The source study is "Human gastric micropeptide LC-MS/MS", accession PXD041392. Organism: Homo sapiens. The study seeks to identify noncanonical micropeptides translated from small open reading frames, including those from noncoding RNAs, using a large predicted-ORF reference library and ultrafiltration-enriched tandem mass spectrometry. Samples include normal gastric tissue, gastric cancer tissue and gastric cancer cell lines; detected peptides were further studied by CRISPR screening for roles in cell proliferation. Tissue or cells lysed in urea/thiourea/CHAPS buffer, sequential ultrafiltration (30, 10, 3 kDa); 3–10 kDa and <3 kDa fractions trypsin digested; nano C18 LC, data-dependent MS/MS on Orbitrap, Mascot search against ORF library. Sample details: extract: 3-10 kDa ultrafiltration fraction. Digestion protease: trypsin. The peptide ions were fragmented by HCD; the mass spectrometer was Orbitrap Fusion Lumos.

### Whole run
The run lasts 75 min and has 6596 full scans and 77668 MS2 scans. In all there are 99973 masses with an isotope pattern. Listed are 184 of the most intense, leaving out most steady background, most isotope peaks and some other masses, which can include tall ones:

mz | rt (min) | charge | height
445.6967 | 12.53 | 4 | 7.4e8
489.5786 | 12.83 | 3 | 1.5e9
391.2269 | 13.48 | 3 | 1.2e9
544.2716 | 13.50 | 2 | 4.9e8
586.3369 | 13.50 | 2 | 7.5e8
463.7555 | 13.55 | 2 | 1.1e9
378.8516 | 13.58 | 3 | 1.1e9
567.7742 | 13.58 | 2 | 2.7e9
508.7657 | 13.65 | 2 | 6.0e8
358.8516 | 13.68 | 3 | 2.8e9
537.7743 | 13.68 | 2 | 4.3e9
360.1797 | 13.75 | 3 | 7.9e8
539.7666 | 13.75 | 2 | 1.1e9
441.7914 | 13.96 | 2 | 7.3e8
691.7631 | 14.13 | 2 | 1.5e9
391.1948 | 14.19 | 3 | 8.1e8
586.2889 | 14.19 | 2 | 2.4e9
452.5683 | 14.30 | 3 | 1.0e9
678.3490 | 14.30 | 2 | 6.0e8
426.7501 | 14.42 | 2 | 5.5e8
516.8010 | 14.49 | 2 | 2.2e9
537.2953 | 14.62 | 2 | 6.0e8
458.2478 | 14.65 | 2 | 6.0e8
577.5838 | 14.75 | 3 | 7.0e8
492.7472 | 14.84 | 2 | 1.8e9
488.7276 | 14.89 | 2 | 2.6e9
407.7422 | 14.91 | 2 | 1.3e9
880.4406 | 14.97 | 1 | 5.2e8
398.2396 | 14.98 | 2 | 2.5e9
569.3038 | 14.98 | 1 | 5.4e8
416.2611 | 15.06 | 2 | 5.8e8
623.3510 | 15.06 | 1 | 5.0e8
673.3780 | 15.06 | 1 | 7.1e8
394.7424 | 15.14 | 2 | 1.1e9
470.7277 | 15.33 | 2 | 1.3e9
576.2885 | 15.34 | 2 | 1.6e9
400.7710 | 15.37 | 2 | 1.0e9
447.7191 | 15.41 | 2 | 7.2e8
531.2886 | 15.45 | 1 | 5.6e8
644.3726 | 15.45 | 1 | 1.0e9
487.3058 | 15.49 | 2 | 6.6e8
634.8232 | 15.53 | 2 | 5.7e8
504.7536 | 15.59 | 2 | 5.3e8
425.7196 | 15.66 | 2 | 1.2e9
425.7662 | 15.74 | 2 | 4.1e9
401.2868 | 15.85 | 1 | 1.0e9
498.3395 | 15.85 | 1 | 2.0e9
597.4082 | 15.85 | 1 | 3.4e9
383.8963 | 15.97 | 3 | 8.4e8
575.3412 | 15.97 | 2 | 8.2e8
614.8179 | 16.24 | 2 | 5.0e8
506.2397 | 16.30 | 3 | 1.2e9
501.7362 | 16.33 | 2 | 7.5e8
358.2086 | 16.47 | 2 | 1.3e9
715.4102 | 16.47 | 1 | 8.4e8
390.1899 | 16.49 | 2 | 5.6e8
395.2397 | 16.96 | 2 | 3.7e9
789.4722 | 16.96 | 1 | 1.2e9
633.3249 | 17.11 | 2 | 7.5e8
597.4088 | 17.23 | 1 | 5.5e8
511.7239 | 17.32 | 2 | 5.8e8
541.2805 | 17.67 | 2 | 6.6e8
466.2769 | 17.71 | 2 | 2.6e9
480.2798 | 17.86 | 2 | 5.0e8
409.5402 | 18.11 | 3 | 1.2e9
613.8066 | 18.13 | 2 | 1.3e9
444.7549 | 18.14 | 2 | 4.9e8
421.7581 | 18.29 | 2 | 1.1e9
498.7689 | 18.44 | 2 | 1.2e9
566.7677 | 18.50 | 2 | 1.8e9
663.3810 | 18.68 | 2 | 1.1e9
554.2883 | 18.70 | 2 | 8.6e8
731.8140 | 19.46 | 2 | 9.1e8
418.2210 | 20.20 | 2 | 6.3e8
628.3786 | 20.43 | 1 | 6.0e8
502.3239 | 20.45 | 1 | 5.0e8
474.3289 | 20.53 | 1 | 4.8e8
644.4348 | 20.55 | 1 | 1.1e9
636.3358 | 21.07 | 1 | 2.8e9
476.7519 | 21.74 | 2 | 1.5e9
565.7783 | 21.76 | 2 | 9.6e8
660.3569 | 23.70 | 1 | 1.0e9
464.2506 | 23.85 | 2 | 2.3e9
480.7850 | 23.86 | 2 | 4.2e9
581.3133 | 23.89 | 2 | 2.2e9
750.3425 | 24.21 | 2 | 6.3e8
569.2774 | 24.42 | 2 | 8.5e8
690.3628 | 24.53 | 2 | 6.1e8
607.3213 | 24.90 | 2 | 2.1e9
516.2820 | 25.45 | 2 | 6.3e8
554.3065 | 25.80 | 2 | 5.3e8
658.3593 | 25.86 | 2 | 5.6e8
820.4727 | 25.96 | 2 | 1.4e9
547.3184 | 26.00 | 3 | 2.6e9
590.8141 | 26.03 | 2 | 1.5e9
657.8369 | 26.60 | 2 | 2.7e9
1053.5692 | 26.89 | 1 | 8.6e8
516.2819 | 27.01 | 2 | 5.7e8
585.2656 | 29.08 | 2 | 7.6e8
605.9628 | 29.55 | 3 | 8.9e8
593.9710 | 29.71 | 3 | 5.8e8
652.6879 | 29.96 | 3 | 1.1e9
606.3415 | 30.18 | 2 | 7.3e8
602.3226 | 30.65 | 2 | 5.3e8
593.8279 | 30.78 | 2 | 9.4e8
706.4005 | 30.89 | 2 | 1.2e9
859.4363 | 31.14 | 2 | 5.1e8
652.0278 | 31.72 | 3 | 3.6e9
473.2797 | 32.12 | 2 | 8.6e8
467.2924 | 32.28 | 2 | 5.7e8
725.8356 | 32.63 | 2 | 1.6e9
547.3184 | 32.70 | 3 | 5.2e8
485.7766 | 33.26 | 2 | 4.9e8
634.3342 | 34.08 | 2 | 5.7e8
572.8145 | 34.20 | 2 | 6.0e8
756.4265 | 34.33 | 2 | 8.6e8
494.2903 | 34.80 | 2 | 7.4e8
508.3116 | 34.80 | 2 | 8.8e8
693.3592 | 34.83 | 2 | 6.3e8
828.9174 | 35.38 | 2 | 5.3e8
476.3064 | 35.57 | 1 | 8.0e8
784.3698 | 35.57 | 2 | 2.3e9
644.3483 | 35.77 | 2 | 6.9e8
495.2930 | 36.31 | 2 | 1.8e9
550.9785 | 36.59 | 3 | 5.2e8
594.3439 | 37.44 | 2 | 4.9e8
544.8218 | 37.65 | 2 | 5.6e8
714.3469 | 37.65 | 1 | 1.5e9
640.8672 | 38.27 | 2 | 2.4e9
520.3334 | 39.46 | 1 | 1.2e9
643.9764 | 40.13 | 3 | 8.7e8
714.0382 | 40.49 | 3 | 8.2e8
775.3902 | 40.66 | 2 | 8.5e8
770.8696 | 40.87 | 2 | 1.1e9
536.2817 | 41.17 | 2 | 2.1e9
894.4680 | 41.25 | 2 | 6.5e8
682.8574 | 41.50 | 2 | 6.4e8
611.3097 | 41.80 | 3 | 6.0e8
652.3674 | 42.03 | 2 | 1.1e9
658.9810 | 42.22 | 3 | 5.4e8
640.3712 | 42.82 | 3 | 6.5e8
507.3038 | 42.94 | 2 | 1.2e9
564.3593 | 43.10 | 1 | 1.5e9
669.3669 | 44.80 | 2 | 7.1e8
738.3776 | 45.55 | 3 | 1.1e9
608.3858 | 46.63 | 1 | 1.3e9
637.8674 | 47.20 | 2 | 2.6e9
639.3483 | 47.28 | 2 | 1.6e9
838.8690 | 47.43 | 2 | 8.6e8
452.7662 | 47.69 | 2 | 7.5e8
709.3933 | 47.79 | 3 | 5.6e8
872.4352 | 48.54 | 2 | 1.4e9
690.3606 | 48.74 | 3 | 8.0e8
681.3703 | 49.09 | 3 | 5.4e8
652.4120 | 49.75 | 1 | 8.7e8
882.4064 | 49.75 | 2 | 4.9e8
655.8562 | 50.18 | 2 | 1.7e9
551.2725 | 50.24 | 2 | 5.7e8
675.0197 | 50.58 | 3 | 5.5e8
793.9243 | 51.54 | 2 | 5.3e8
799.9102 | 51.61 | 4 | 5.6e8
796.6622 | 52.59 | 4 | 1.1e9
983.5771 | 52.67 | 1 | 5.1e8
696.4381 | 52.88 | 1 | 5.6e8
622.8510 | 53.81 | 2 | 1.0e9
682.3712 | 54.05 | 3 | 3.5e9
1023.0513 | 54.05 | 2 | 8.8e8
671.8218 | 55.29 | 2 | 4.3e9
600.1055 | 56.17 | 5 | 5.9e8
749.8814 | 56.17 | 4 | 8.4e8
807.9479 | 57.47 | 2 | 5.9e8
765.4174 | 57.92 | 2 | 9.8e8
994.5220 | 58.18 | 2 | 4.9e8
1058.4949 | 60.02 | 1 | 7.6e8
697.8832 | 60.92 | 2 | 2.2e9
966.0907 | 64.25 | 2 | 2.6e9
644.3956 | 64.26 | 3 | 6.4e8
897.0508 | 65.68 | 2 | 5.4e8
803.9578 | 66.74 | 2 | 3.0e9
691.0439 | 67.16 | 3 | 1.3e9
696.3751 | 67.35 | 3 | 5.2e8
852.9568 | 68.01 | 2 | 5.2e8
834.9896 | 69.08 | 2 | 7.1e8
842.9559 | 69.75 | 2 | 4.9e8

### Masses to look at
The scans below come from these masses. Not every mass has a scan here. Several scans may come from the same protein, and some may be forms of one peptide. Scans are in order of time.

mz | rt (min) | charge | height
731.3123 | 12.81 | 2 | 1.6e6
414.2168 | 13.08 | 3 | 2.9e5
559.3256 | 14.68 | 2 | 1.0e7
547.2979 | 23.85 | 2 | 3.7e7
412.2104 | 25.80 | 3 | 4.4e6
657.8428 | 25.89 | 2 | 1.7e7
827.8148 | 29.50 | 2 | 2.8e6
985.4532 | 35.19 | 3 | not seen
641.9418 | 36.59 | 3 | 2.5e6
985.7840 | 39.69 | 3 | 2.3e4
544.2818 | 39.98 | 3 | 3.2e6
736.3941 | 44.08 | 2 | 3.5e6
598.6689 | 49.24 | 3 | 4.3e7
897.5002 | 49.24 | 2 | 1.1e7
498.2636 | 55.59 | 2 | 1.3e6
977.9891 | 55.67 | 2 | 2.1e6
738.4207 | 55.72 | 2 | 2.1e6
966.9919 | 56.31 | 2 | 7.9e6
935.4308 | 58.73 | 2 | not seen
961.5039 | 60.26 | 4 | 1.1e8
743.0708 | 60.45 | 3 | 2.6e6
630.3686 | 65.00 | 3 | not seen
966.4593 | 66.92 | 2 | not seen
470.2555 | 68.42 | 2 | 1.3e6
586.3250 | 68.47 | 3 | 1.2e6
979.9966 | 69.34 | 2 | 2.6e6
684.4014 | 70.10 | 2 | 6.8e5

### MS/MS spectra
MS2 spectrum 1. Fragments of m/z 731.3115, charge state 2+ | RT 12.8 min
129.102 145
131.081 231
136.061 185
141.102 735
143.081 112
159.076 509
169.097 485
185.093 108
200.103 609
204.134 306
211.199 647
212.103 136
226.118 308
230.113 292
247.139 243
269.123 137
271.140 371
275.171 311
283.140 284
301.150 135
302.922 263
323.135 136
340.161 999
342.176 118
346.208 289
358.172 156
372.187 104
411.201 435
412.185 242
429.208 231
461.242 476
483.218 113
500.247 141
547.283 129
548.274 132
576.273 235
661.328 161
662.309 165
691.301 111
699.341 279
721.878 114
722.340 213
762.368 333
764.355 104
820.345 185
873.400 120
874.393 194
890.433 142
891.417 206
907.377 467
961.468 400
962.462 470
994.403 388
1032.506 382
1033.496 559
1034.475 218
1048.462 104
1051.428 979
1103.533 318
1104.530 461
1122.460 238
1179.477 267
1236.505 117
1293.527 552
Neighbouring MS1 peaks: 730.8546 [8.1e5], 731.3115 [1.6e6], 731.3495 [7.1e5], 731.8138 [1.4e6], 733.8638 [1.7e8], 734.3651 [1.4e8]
Assigned peaks: a2 = 141.102 | b2 = 169.097 | b3 = 226.118 | b4 = 283.140 | b5 = 340.161 | b6 = 411.201 | y4 = 461.242 | y5 = 576.273 | y6 = 691.301 | y7 = 820.345 | y8 = 907.377 | y9 = 994.403 | y10 = 1051.428 | y11 = 1122.460 | y12 = 1179.477 | y13 = 1236.505 | y14 = 1293.527
Possible sequences:
1) (+26)-AAGGGAGSSEDDAQSR (90%)
Protein: Golgi phosphoprotein 3 (GOLPH3, Q9H4A6)

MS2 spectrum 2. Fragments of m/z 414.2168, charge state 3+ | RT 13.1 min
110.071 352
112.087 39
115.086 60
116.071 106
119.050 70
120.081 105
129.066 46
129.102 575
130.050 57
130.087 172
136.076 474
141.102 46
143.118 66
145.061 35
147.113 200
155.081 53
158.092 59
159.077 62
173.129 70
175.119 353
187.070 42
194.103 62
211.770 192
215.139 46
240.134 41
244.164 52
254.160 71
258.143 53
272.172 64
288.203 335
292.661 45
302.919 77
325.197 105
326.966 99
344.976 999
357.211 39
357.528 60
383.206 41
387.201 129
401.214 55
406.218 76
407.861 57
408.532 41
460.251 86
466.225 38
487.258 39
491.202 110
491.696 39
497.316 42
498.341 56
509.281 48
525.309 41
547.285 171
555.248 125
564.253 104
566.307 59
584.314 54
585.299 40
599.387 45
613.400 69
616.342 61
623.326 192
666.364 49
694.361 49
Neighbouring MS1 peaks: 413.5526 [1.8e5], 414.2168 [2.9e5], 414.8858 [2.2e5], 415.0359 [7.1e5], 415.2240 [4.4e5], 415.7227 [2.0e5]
Assigned peaks: immonium R-NH3 = 112.087 | y1-NH3 = 158.092 | y1 = 175.119 | b2 = 254.160 | y2 = 288.203 | b3 = 325.197 | y4 = 460.251 | b5 = 509.281 | y5 = 547.285 | b6 = 566.307 | b7 = 623.326 | a8 = 666.364 | b8 = 694.361
Possible sequences:
1) RPAPSGGASGDLR (99%)
Protein: mRNA decay activator protein ZFP36L2 (ZFP36L2, P47974)

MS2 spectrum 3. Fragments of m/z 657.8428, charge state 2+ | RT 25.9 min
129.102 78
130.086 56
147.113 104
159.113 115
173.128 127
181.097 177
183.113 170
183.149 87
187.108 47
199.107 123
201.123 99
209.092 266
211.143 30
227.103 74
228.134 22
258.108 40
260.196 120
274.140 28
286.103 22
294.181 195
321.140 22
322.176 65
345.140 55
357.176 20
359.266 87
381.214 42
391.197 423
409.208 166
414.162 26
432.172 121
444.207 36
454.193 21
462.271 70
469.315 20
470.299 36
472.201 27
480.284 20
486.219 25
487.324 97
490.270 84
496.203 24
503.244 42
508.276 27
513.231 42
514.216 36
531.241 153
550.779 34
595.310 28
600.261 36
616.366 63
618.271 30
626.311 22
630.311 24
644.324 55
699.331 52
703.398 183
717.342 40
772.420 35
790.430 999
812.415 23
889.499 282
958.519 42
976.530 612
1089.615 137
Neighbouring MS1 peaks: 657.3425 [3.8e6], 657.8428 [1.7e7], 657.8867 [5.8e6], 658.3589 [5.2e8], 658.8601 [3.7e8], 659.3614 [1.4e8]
Assigned peaks: y1-H2O = 129.102 | y1-NH3 = 130.086 | y1 = 147.113 | b3-H2O = 294.181 | y4-H2O = 469.315 | y4-NH3 = 470.299 | y4 = 487.324 | y9++ = 550.779 | y5 = 616.366
Possible sequences:
1) LTPEEEEILNK (85%)
Protein: Small ribosomal subunit protein eS8 (RPS8, P62241)
Looks chimeric with: EPISVSSEQVLK (2+), giving b2 = 227.103 | y2 = 260.196 | y3 = 359.266 | y6 = 703.398 | y7 = 790.430 | y8 = 889.499 | y9 = 976.530 | y10 = 1089.615

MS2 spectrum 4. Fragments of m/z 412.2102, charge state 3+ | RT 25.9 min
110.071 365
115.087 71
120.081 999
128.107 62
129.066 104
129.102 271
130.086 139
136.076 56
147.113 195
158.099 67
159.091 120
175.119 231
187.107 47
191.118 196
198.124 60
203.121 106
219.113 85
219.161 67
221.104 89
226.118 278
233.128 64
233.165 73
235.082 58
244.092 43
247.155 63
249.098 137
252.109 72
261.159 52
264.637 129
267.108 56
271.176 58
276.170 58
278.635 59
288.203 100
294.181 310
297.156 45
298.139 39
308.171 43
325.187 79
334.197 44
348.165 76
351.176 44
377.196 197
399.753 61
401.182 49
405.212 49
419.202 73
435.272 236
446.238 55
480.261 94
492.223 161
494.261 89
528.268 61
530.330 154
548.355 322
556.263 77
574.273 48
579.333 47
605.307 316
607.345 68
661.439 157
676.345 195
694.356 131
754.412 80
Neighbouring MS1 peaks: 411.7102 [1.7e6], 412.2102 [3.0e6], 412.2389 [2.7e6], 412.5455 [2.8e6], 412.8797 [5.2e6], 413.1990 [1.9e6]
Assigned peaks: y1 = 175.119 | y2-NH3 = 271.176 | y2 = 288.203 | b3-H2O = 297.156 | b3-NH3 = 298.139 | y4-H2O = 528.268
Possible sequences:
1) QVSTAMAEEIR (60%)
2) TLESQAVETEK (15%)
Protein: Mitofusin-2 (MFN2, O95140), if the peptide is right

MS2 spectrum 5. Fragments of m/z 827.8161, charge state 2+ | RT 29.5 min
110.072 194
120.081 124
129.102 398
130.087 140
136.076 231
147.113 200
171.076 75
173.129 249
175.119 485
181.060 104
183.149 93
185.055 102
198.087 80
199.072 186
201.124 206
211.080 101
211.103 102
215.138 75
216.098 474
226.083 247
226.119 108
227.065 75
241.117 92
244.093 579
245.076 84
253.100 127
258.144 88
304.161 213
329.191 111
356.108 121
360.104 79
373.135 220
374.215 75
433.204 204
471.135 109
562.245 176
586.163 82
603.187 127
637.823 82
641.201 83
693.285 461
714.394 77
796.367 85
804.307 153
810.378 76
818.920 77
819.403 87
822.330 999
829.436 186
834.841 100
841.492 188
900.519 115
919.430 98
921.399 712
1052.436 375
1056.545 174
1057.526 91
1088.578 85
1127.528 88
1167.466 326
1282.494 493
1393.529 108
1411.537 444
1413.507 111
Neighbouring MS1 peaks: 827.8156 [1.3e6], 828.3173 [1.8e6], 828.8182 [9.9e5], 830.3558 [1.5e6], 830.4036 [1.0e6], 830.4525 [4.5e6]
Assigned peaks: y1 = 175.119 | a2 = 216.098 | b2-H2O = 226.083 | b2-NH3 = 227.065 | b2 = 244.093 | int ED = 245.076 | y2 = 304.161 | b3-NH3 = 356.108 | int EDD = 360.104 | b3 = 373.135 | y3 = 433.204 | b4-NH3 = 471.135 | y4 = 562.245 | b5-NH3 = 586.163 | b5 = 603.187 | y5 = 693.285 | y6 = 822.330 | y7 = 921.399 | y8 = 1052.436 | y9 = 1167.466 | y10 = 1282.494 | y11-H2O = 1393.529 | y11 = 1411.537
Possible sequences:
1) NEEDDMVEMEEER (99%)
Protein: Nucleobindin-2 (NUCB2, P80303)

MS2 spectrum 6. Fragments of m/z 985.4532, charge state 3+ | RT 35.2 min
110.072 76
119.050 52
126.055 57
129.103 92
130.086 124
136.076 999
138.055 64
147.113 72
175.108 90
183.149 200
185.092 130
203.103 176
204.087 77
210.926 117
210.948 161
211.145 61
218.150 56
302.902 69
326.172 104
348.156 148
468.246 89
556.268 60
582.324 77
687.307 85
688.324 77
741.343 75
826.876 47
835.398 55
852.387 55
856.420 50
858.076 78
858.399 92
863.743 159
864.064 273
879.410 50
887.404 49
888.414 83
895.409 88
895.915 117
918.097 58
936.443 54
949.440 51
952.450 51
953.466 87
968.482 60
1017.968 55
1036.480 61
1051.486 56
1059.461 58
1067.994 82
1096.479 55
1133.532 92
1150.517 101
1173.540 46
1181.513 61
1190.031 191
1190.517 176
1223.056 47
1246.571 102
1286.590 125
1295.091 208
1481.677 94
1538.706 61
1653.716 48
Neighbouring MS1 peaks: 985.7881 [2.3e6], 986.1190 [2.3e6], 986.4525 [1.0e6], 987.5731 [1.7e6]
Assigned peaks: immonium H = 110.072 | y1-H2O = 129.103 | y1-NH3 = 130.086 | immonium Y = 136.076 | y1 = 147.113 | a2 = 175.108 | int PI-CO = 183.149 | b2-H2O = 185.092 | b2 = 203.103 | int PI = 211.145 | y2 = 218.150 | int PID = 326.172 | b3-H2O = 348.156 | y4 = 468.246 | y6 = 688.324 | y13++ = 741.343 | y15++ = 826.876 | y7 = 835.398 | y16++ = 895.409 | y16++ M+1 = 895.915 | y8 = 949.440 | y9 = 1036.480 | b19-H2O++ = 1051.486 | y19++ = 1067.994 | y10 = 1150.517 | y21-NH3++ = 1181.513 | y21++ = 1190.031 | y22++ = 1246.571 | y23-NH3++ = 1286.590 | y23++ = 1295.091 | y13 = 1481.677 | y14 = 1538.706
Possible sequences:
1) TTYPIDETMIHNGPPHNSNFGYSYAK (99%)
Protein: GDP-L-fucose synthase (GFUS, Q13630)

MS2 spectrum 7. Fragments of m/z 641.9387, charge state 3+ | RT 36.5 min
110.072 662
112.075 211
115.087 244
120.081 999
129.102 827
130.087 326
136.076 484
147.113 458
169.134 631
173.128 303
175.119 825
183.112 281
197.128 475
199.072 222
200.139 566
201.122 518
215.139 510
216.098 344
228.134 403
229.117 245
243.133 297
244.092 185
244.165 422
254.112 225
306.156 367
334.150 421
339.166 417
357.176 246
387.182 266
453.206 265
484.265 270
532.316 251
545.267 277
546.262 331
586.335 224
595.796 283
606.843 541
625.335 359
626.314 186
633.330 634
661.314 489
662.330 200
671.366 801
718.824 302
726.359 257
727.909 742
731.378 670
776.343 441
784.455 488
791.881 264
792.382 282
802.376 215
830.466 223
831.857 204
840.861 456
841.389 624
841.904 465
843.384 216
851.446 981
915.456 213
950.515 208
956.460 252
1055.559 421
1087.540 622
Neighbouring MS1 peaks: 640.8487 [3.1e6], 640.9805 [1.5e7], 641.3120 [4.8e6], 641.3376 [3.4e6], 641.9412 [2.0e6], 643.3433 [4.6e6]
Assigned peaks: y1 = 175.119 | a2 = 216.098 | b2 = 244.092 | y8++ = 546.262 | y9++ = 595.796 | y10++ = 661.314 | y11++ = 718.824 | y12++ = 776.343 | y13-H2O++ = 831.857 | y13++ = 840.861
Possible sequences:
1) NEEDDMVEMEEERLR (90%)
Protein: Nucleobindin-2 (NUCB2, P80303)

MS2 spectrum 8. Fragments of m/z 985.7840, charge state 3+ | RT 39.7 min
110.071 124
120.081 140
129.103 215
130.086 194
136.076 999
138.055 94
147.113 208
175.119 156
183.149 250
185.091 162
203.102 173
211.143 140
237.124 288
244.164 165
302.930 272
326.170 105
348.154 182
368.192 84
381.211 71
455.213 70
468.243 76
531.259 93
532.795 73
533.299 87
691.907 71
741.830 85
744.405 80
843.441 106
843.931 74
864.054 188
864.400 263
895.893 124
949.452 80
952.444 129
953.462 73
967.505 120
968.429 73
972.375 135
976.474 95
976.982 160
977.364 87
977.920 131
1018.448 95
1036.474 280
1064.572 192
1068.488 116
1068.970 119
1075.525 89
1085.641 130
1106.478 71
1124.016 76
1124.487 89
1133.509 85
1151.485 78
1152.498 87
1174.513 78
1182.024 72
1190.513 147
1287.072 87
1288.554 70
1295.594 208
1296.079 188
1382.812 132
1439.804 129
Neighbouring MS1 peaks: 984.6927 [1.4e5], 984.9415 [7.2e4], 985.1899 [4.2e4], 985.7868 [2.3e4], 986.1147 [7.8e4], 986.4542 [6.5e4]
Compared with scan 6, the neutral mass is about 0.99 Da heavier. The peaks in common include that scan's b2, y1, y4, y8 and y9. Shifted by that mass, divided by the ion's charge: that scan's y10 to 1151.485, y13++ to 741.830, y16++ to 895.893, y19++ to 1068.488, y21++ to 1190.513.
Assigned peaks: immonium H = 110.071 | immonium F = 120.081 | y1-H2O = 129.103 | y1-NH3 = 130.086 | immonium Y = 136.076 | y1 = 147.113 | int PI-CO = 183.149 | b2-H2O = 185.091 | b2 = 203.102 | int PI = 211.143 | int PID = 326.170 | b3-H2O = 348.154 | y3 = 381.211 | int PIDE = 455.213 | y4 = 468.243 | y13++ = 741.830 | y23+++ = 864.054 | y16++ = 895.893 | y8 = 949.452 | y17++ = 952.444 | y9-H2O = 1018.448 | y9 = 1036.474 | y19++ = 1068.488 | y20-H2O++ = 1124.016 | y20-NH3++ = 1124.487 | y10-H2O = 1133.509 | y10 = 1151.485 | y10 M+1 = 1152.498 | y21-NH3++ = 1182.024 | y21++ = 1190.513 | y23-NH3++ = 1287.072 | y11 = 1288.554 | y23++ = 1295.594
Possible sequences:
1) TTYPIDETMIHNGPPHN(deam)SNFGYSYAK (95%)
Protein: GDP-L-fucose synthase (GFUS, Q13630)

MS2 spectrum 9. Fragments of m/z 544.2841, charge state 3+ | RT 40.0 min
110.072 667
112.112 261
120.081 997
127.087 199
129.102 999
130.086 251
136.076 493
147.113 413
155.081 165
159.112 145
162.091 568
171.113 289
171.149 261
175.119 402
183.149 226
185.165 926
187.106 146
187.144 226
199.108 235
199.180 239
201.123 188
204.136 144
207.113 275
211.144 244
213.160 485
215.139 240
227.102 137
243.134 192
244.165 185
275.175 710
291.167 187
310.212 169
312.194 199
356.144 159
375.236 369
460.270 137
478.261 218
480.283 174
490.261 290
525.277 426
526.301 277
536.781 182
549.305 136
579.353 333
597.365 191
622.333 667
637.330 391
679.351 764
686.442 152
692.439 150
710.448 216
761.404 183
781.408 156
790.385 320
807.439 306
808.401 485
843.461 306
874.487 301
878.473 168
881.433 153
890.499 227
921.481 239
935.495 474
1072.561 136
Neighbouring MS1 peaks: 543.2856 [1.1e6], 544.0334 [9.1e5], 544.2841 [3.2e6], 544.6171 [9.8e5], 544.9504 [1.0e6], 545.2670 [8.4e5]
Assigned peaks: immonium H = 110.072 | a1 = 112.112 | immonium F = 120.081 | immonium Y = 136.076 | y1 = 175.119 | a2 = 275.175 | y3 = 375.236 | y4 = 490.261 | y10++ = 536.781 | y5 = 637.330 | y7 = 807.439 | y8 = 878.473 | b8 = 881.433 | y9 = 935.495 | y10 = 1072.561
Possible sequences:
1) (+26)-LYQQHGAGLFDVTR (80%)
Protein: Tripeptidyl-peptidase 1 (TPP1, O14773), if the peptide is right

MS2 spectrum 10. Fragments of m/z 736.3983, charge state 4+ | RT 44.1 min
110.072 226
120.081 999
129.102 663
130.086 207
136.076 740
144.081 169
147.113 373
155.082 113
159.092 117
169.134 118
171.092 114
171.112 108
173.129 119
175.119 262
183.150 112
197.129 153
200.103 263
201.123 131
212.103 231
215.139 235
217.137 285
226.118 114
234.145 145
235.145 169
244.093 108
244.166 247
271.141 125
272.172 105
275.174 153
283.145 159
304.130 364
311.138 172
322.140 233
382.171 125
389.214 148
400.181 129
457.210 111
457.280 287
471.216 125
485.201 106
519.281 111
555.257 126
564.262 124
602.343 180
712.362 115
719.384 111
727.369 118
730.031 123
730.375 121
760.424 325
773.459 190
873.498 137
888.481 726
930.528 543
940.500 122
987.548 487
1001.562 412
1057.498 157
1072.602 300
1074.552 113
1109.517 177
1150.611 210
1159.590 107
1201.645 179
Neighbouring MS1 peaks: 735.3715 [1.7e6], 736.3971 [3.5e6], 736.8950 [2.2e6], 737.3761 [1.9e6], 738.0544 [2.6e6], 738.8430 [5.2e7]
Assigned peaks: immonium F = 120.081 | y1-H2O = 129.102 | y1-NH3 = 130.086 | y1 = 147.113 | int GAA = 200.103 | y2 = 234.145 | int GAAA = 271.141 | y5 = 519.281 | y7 = 760.424 | y8 = 873.498 | y9 = 930.528 | y10 = 1001.562 | y11 = 1072.602
Possible sequences:
1) QRLLDEQ(deam)FAVLRGAAAEAAGILQDAVSK via the M+1 peak (45%)
2) QRLLDEQFAVLRGAAAEAAGILQDAVSK via the M+2 peak (35%)
3) Q(deam)RLLDEQFAVLRGAAAEAAGILQDAVSK via the M+1 peak (5%)
Protein: Huntingtin-interacting protein 1-related protein (HIP1R, O75146)

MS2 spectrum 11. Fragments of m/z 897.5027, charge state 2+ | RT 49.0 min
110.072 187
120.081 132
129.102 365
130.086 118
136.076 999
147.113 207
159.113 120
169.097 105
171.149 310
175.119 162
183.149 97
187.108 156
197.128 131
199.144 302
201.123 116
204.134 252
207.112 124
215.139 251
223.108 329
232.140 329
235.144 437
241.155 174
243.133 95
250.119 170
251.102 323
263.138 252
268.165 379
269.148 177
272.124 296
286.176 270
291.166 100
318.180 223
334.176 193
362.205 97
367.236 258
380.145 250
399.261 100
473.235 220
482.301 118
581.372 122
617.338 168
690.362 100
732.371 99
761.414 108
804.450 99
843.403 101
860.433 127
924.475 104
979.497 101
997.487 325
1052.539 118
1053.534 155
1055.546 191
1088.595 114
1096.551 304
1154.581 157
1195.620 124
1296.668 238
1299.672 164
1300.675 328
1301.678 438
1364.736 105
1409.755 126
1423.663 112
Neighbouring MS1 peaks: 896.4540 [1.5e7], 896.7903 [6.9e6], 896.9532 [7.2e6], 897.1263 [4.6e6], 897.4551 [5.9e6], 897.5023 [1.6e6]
Assigned peaks: immonium H = 110.072 | y1-H2O = 129.102 | y1-NH3 = 130.086 | y1 = 147.113 | a2 = 171.149 | y2-NH3 = 187.108 | b2 = 199.144 | y2 = 204.134 | b3-H2O = 268.165 | b3 = 286.176 | y3 = 318.180 | b4-H2O = 367.236 | int VSVL = 399.261 | y5 = 617.338 | y6 = 732.371 | y7-NH3 = 843.403 | y7 = 860.433 | y8 = 997.487 | y9 = 1096.551 | y10 = 1195.620 | y11 = 1296.668 | y12 = 1409.755
Possible sequences:
1) VVSVLTVVHQDWLNGK (99%)
Protein: Immunoglobulin heavy constant gamma 2 (IGHG2, P01859)

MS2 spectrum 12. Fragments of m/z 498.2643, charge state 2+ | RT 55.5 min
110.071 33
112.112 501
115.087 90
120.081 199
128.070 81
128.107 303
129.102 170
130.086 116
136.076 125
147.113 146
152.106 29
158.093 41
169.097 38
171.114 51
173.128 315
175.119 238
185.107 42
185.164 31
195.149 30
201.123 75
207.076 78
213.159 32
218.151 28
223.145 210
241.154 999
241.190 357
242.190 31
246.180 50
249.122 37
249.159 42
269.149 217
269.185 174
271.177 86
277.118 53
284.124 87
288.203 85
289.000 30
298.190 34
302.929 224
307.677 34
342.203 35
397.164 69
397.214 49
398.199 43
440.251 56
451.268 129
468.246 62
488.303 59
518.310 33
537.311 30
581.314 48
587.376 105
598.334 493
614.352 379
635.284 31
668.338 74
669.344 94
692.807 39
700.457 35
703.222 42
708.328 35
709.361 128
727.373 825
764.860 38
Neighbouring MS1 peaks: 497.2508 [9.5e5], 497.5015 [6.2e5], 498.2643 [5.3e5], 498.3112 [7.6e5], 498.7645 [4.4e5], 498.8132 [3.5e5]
Assigned peaks: immonium F = 120.081 | a1 = 128.070 | immonium Y = 136.076 | y1-NH3 = 158.093 | y1 = 175.119 | a2 = 241.154 | int EF-CO = 249.122 | b2 = 269.149 | y2-NH3 = 271.177 | int EF = 277.118 | y2 = 288.203 | b3 = 398.199 | y3 = 451.268 | y4-NH3 = 581.314 | y4 = 598.334 | b5 = 708.328 | y5-H2O = 709.361 | y5 = 727.373
Possible sequences:
1) (+26)-ELEFYLR (85%)
Protein: Small ribosomal subunit protein eS8 (RPS8, P62241)

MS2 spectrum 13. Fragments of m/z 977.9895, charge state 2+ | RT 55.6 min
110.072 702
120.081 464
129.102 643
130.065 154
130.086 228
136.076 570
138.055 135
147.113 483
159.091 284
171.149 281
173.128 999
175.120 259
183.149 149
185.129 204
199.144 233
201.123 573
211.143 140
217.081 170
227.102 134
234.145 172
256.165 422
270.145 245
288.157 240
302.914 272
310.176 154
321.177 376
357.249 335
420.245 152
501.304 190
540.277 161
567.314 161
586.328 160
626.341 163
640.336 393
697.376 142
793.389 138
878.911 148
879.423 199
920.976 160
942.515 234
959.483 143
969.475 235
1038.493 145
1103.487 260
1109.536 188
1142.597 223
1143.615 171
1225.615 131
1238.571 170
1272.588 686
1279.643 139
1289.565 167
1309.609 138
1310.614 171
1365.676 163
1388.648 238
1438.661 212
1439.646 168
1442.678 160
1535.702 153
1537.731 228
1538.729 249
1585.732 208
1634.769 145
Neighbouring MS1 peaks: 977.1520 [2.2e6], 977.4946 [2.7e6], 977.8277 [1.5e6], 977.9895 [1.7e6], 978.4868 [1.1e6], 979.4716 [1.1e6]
Assigned peaks: immonium F = 120.081 | y1-H2O = 129.102 | y1-NH3 = 130.086 | y1 = 147.113 | immonium W = 159.091 | a2 = 171.149 | b2 = 199.144 | y2 = 234.145 | y3 = 321.177 | y4 = 420.245 | y5 = 567.314 | y17++ = 878.911 | prec-NH3++ = 969.475 | y11 = 1272.588 | b13 = 1289.565 | b14 = 1388.648 | b15 = 1535.702 | b16 = 1634.769
Possible sequences:
1) VVADGAGLPGEDWVFVSSK with a sodium ion in place of a proton (+21.982 Da) (unlocalised) (90%)
Protein: GDP-L-fucose synthase (GFUS, Q13630)

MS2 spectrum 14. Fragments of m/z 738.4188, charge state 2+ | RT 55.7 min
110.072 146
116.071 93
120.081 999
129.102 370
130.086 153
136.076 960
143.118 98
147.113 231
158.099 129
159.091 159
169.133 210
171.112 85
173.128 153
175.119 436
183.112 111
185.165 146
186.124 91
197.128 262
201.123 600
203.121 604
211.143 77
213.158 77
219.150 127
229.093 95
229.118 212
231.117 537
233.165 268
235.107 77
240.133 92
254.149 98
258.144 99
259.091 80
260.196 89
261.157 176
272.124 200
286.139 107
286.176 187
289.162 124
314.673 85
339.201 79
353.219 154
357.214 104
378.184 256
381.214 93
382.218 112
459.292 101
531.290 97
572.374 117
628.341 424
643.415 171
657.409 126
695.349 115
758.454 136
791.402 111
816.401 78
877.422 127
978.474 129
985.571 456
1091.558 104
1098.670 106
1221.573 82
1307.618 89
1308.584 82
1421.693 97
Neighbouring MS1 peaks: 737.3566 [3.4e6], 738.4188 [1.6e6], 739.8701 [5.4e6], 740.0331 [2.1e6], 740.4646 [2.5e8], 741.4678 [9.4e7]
Assigned peaks: immonium F = 120.081 | y1-H2O = 129.102 | y1-NH3 = 130.086 | y1 = 147.113 | a2 = 203.121 | b2 = 231.117 | y2 = 260.196 | b3 = 378.184 | y4 = 459.292 | y5 = 572.374 | y6 = 643.415 | b7-NH3 = 816.401 | y9 = 985.571 | y10 = 1098.670
Possible sequences:
1) MVFIN(deam)NIALAQIK (70%)
2) MVFINN(deam)IALAQIK (30%)
Protein: Leucine-rich PPR motif-containing protein, mitochondrial (LRPPRC, P42704)

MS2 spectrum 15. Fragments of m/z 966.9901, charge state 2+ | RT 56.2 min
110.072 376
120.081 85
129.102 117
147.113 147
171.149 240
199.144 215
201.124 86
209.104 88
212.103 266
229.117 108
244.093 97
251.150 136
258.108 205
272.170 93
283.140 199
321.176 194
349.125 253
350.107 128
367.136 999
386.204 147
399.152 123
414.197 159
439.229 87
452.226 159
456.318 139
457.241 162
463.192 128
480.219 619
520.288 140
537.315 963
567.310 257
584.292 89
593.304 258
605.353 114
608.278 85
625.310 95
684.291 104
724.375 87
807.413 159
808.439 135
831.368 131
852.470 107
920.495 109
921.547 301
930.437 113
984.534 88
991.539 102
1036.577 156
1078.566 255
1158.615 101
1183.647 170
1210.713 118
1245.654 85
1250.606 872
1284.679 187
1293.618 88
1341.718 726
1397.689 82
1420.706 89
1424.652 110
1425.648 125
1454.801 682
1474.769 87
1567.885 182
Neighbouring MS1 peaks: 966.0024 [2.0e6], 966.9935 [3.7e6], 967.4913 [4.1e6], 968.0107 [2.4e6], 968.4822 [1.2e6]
Against scan 13, the neutral mass is about 22.00 Da lighter. Recurring here: scan 13's b2, y1, y3 and y5. Shifted by that mass: that scan's y11 to 1250.606.
Assigned peaks: immonium F = 120.081 | y1-H2O = 129.102 | y1 = 147.113 | a2 = 171.149 | b2 = 199.144 | y3 = 321.176 | y5 = 567.310 | y7 = 852.470 | y11 = 1250.606 | y13 = 1420.706
Possible sequences:
1) VVADGAGLPGEDWVFVSSK (90%)
Protein: GDP-L-fucose synthase (GFUS, Q13630)
Looks chimeric with: DNHLLGTFDLTGIPPAPR (2+), giving y2 = 272.170 | b3 = 367.136 | b4 = 480.219 | y5 = 537.315 | b5 = 593.304 | y9 = 921.547 | y10 = 1036.577 | y11 = 1183.647 | y13 = 1341.718 | y14 = 1454.801 | y15 = 1567.885

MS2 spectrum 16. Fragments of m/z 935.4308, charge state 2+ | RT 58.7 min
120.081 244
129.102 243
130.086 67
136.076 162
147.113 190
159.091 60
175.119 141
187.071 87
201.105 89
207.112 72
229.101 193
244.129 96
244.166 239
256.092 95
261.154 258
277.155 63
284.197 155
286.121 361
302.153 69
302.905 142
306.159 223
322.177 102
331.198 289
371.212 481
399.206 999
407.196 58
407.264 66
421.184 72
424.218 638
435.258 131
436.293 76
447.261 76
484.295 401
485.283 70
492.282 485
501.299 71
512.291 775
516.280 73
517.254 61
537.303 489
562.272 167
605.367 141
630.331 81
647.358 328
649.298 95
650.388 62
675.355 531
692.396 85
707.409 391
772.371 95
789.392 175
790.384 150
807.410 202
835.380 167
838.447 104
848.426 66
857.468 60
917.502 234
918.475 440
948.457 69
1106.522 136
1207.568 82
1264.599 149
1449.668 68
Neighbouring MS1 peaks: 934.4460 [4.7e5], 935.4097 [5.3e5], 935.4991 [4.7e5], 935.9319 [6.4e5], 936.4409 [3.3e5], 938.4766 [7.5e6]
Assigned peaks: immonium F = 120.081 | immonium W = 159.091 | y1 = 175.119 | b2 = 187.071 | b3-H2O = 256.092 | y2 = 306.159 | y3 = 421.184 | y5 = 649.298 | y6 = 835.380 | y7 = 948.457 | y9 = 1106.522 | y10 = 1207.568 | y11 = 1264.599 | b14 = 1449.668
Possible sequences:
1) DASFGQGTGTIWLDDMR (90%)
Protein: Scavenger receptor cysteine-rich type 1 protein M160 (CD163L1, Q9NR16)

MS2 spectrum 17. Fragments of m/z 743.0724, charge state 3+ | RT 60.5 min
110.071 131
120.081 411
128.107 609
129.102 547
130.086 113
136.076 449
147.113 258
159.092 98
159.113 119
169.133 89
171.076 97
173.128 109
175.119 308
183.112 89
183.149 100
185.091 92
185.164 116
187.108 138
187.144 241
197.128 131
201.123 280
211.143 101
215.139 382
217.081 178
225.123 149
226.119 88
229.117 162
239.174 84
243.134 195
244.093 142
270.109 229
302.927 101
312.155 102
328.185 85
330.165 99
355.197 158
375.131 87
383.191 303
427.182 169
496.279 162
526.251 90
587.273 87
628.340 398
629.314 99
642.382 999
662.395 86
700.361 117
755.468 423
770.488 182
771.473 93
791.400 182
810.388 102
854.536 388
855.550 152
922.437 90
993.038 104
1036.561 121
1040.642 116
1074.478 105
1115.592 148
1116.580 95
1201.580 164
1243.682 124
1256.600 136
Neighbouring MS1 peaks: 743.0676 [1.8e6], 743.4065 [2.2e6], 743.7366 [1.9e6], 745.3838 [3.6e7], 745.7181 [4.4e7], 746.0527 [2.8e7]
Assigned peaks: y1-H2O = 129.102 | y1-NH3 = 130.086 | y1 = 147.113 | y3++ = 187.144 | b2 = 244.093 | int PGD = 270.109 | int ELS-H2O = 312.155 | int ELS = 330.165 | b3 = 375.131 | int LPGD = 383.191 | int PGDII = 496.279 | y6 = 642.382 | y7 = 755.468 | y8 = 854.536 | y10 = 1040.642 | b9 = 1074.478
Possible sequences:
1) ENMIDKDVELSVVLPGDIIK (90%)
Protein: Cordon-bleu protein-like 1 (COBLL1, Q53SF7)

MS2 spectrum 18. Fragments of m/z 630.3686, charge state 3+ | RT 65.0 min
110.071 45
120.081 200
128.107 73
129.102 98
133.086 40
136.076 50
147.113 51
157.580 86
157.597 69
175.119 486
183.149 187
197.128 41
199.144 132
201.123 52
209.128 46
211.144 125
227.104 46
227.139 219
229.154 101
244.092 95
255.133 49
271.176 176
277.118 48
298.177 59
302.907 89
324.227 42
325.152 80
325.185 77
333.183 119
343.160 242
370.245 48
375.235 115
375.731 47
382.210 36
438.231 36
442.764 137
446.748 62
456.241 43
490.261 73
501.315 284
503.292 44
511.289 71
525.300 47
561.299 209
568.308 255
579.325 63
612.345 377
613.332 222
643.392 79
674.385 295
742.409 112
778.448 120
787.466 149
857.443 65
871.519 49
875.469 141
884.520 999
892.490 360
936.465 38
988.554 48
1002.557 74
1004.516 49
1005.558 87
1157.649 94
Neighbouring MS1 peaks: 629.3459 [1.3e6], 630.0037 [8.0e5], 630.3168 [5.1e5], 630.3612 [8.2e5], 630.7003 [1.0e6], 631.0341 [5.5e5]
Assigned peaks: nothing assigned
Possible sequences: none found

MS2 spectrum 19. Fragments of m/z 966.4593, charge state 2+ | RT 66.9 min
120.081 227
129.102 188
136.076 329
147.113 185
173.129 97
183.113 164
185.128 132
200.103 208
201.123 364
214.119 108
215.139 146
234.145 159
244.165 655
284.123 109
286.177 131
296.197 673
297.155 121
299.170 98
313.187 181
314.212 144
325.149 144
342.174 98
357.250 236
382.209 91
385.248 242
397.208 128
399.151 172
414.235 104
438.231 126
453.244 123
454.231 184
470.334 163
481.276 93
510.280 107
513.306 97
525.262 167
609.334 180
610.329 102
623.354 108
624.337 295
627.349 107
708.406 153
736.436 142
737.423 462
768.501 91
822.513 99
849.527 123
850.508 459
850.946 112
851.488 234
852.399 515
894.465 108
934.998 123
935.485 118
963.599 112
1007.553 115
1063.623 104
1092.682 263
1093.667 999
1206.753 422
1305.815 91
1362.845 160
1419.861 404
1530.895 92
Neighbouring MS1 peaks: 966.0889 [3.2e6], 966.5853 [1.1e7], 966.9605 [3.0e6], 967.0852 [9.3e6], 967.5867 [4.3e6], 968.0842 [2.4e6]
Assigned peaks: immonium F = 120.081 | y1-H2O = 129.102 | immonium Y = 136.076 | y1 = 147.113 | a2 = 201.123 | y2 = 234.145 | y3 = 397.208 | y15++ = 852.399
Possible sequences:
1) (+26)-TTPPMLDSDGSFFLYSK (35%)
Protein: Immunoglobulin heavy constant gamma 2 (IGHG2, P01859) (or a close relative), if the peptide is right

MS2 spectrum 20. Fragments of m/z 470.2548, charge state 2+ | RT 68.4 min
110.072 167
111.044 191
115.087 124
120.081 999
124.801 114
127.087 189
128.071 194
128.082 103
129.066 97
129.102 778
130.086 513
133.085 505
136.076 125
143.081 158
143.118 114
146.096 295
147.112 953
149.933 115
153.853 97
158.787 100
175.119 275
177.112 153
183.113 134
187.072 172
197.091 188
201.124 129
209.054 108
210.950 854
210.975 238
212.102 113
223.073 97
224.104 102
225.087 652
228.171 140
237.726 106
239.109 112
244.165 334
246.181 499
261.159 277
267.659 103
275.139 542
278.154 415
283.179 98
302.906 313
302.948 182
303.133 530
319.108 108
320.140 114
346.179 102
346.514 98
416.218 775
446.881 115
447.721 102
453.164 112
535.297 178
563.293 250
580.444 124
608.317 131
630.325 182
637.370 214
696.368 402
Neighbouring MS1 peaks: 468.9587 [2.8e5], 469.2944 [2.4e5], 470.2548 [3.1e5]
Assigned peaks: immonium F = 120.081 | y1-H2O = 129.102 | y1-NH3 = 130.086 | a1 = 146.096 | y1 = 147.112 | a2 = 275.139 | y2 = 278.154 | b2 = 303.133 | b3 = 416.218 | b4 = 563.293 | y5 = 637.370
Possible sequences:
1) (+26)-FELFVMK (90%)
Protein: Lysine--tRNA ligase (KARS1, Q15046)

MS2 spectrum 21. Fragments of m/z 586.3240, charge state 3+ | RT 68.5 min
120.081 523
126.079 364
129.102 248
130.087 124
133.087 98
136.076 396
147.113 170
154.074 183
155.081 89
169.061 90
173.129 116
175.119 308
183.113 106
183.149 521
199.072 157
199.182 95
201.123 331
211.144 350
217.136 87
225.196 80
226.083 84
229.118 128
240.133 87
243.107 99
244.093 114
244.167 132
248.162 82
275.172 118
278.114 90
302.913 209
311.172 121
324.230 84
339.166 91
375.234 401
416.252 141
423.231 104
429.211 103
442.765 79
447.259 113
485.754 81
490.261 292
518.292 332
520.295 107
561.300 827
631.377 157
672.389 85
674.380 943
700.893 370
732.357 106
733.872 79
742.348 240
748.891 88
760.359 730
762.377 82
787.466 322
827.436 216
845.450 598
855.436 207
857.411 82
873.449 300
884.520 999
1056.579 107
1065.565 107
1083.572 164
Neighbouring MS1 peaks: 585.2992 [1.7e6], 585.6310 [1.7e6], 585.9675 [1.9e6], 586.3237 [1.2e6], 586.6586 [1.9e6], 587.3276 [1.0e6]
Assigned peaks: nothing assigned
Possible sequences: unknown

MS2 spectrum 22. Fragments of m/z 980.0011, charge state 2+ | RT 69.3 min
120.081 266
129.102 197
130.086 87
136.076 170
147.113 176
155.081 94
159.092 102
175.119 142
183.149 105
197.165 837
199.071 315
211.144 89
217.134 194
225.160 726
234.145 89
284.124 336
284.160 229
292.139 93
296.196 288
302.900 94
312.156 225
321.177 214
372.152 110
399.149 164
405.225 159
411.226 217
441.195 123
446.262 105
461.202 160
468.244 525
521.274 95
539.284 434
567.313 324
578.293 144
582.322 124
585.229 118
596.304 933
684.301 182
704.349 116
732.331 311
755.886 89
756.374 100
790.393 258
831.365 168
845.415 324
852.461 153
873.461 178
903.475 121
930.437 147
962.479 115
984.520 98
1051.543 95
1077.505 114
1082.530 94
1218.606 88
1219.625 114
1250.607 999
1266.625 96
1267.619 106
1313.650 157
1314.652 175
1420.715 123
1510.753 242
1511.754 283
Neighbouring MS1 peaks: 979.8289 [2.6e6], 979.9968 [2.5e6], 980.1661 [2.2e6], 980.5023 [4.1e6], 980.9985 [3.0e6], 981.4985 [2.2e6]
Against scan 15, the neutral mass is about 26.02 Da heavier. The peaks in common include that scan's y1, y3, y5, y7, y11 and y13. Shifted by that mass: that scan's b2 to 225.160.
Assigned peaks: immonium F = 120.081 | y1-H2O = 129.102 | y1-NH3 = 130.086 | y1 = 147.113 | int PG = 155.081 | immonium W = 159.092 | int LP-CO = 183.149 | a2 = 197.165 | int LP = 211.144 | b2 = 225.160 | y2 = 234.145 | int PGE = 284.124 | b3 = 296.196 | y3 = 321.177 | int PGED = 399.149 | b4 = 411.226 | b5 = 468.244 | b6-H2O = 521.274 | b6 = 539.284 | y5 = 567.313 | b7-H2O = 578.293 | int PGEDW = 585.229 | b7 = 596.304 | int PGEDWV = 684.301 | y7 = 852.461 | y11 = 1250.607 | y13 = 1420.715
Possible sequences:
1) (+26)-VVADGAGLPGEDWVFVSSK (90%)
Protein: GDP-L-fucose synthase (GFUS, Q13630)

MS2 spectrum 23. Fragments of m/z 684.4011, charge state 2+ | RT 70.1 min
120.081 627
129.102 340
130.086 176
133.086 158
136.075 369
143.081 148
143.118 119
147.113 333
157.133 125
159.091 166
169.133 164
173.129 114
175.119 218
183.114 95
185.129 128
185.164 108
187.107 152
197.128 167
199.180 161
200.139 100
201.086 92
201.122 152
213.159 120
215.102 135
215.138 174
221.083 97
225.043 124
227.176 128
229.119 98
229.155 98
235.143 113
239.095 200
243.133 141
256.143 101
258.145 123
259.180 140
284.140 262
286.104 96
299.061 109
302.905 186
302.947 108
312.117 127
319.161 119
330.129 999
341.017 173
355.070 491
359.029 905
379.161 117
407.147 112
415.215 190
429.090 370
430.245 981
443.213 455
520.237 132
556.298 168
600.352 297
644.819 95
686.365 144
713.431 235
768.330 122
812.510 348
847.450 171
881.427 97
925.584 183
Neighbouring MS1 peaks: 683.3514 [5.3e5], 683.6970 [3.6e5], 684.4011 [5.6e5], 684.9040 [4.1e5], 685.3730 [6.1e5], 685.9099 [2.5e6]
Assigned peaks: y1-H2O = 129.102 | y1-NH3 = 130.086 | y1 = 147.113 | immonium W = 159.091 | a2 = 187.107 | b2 = 215.102 | b3-H2O = 312.117 | b3 = 330.129 | y3 = 430.245 | b4 = 443.213 | b5 = 556.298 | y5 = 600.352 | y6 = 713.431 | y7 = 812.510 | y8 = 925.584
Possible sequences:
1) (+26)-TSDLIVLGLPWK (90%)
Protein: TAR DNA-binding protein 43 (TARDBP, Q13148)

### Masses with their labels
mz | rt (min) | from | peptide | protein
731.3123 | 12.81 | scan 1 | (+26)-AAGGGAGSSEDDAQSR | GOLPH3
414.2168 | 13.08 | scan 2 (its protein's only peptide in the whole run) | RPAPSGGASGDLR | ZFP36L2 (rests on one peptide)
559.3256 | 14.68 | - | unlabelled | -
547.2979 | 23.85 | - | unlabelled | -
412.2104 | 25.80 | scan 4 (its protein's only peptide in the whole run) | QVSTAMAEEIR (uncertain) | MFN2, if the peptide is right (rests on one peptide)
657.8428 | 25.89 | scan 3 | LTPEEEEILNK | RPS8
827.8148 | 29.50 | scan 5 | NEEDDMVEMEEER | NUCB2
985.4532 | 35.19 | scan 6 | TTYPIDETMIHNGPPHNSNFGYSYAK | GFUS
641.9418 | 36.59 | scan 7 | NEEDDMVEMEEERLR | NUCB2
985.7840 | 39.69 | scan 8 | TTYPIDETMIHNGPPHN(deam)SNFGYSYAK | GFUS
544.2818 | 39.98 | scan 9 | (+26)-LYQQHGAGLFDVTR (uncertain) | TPP1, if the peptide is right
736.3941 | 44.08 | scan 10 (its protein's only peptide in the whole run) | QRLLDEQ(deam)FAVLRGAAAEAAGILQDAVSK via the M+1 peak (uncertain) | HIP1R (rests on one peptide)
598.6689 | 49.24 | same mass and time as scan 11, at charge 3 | VVSVLTVVHQDWLNGK | IGHG2
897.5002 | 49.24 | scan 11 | VVSVLTVVHQDWLNGK | IGHG2
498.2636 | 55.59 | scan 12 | (+26)-ELEFYLR | RPS8
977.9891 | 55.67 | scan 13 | VVADGAGLPGEDWVFVSSK, carrying a sodium ion in place of a proton (+21.982 Da) at an undetermined site | GFUS
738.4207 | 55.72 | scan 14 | MVFIN(deam)NIALAQIK (site uncertain) | LRPPRC
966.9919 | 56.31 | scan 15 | VVADGAGLPGEDWVFVSSK | GFUS
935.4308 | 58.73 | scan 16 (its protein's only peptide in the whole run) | DASFGQGTGTIWLDDMR | CD163L1 (rests on one peptide)
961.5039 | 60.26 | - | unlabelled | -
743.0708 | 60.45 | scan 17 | ENMIDKDVELSVVLPGDIIK | COBLL1
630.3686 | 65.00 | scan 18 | unlabelled | -
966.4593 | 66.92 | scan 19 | (+26)-TTPPMLDSDGSFFLYSK (only a guess) | IGHG2 (or a close relative), if the peptide is right
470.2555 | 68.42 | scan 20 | (+26)-FELFVMK | KARS1
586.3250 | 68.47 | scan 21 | unlabelled | -
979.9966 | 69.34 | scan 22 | (+26)-VVADGAGLPGEDWVFVSSK | GFUS
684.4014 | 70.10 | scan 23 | (+26)-TSDLIVLGLPWK | TARDBP

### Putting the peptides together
- Scans 3 and 12: 2 peptides of Small ribosomal subunit protein eS8 (RPS8, P62241). These scans cover residues 129-139 and 194-200 of its 208 residues.
- Scans 5 and 7: 2 peptides of Nucleobindin-2 (NUCB2, P80303). These scans cover residues 282-296 of its 420 residues.
- Scans 6, 8, 13, 15 and 22: 2 peptides of GDP-L-fucose synthase (GFUS, Q13630). These scans cover residues 26-44 and 122-147 of its 321 residues.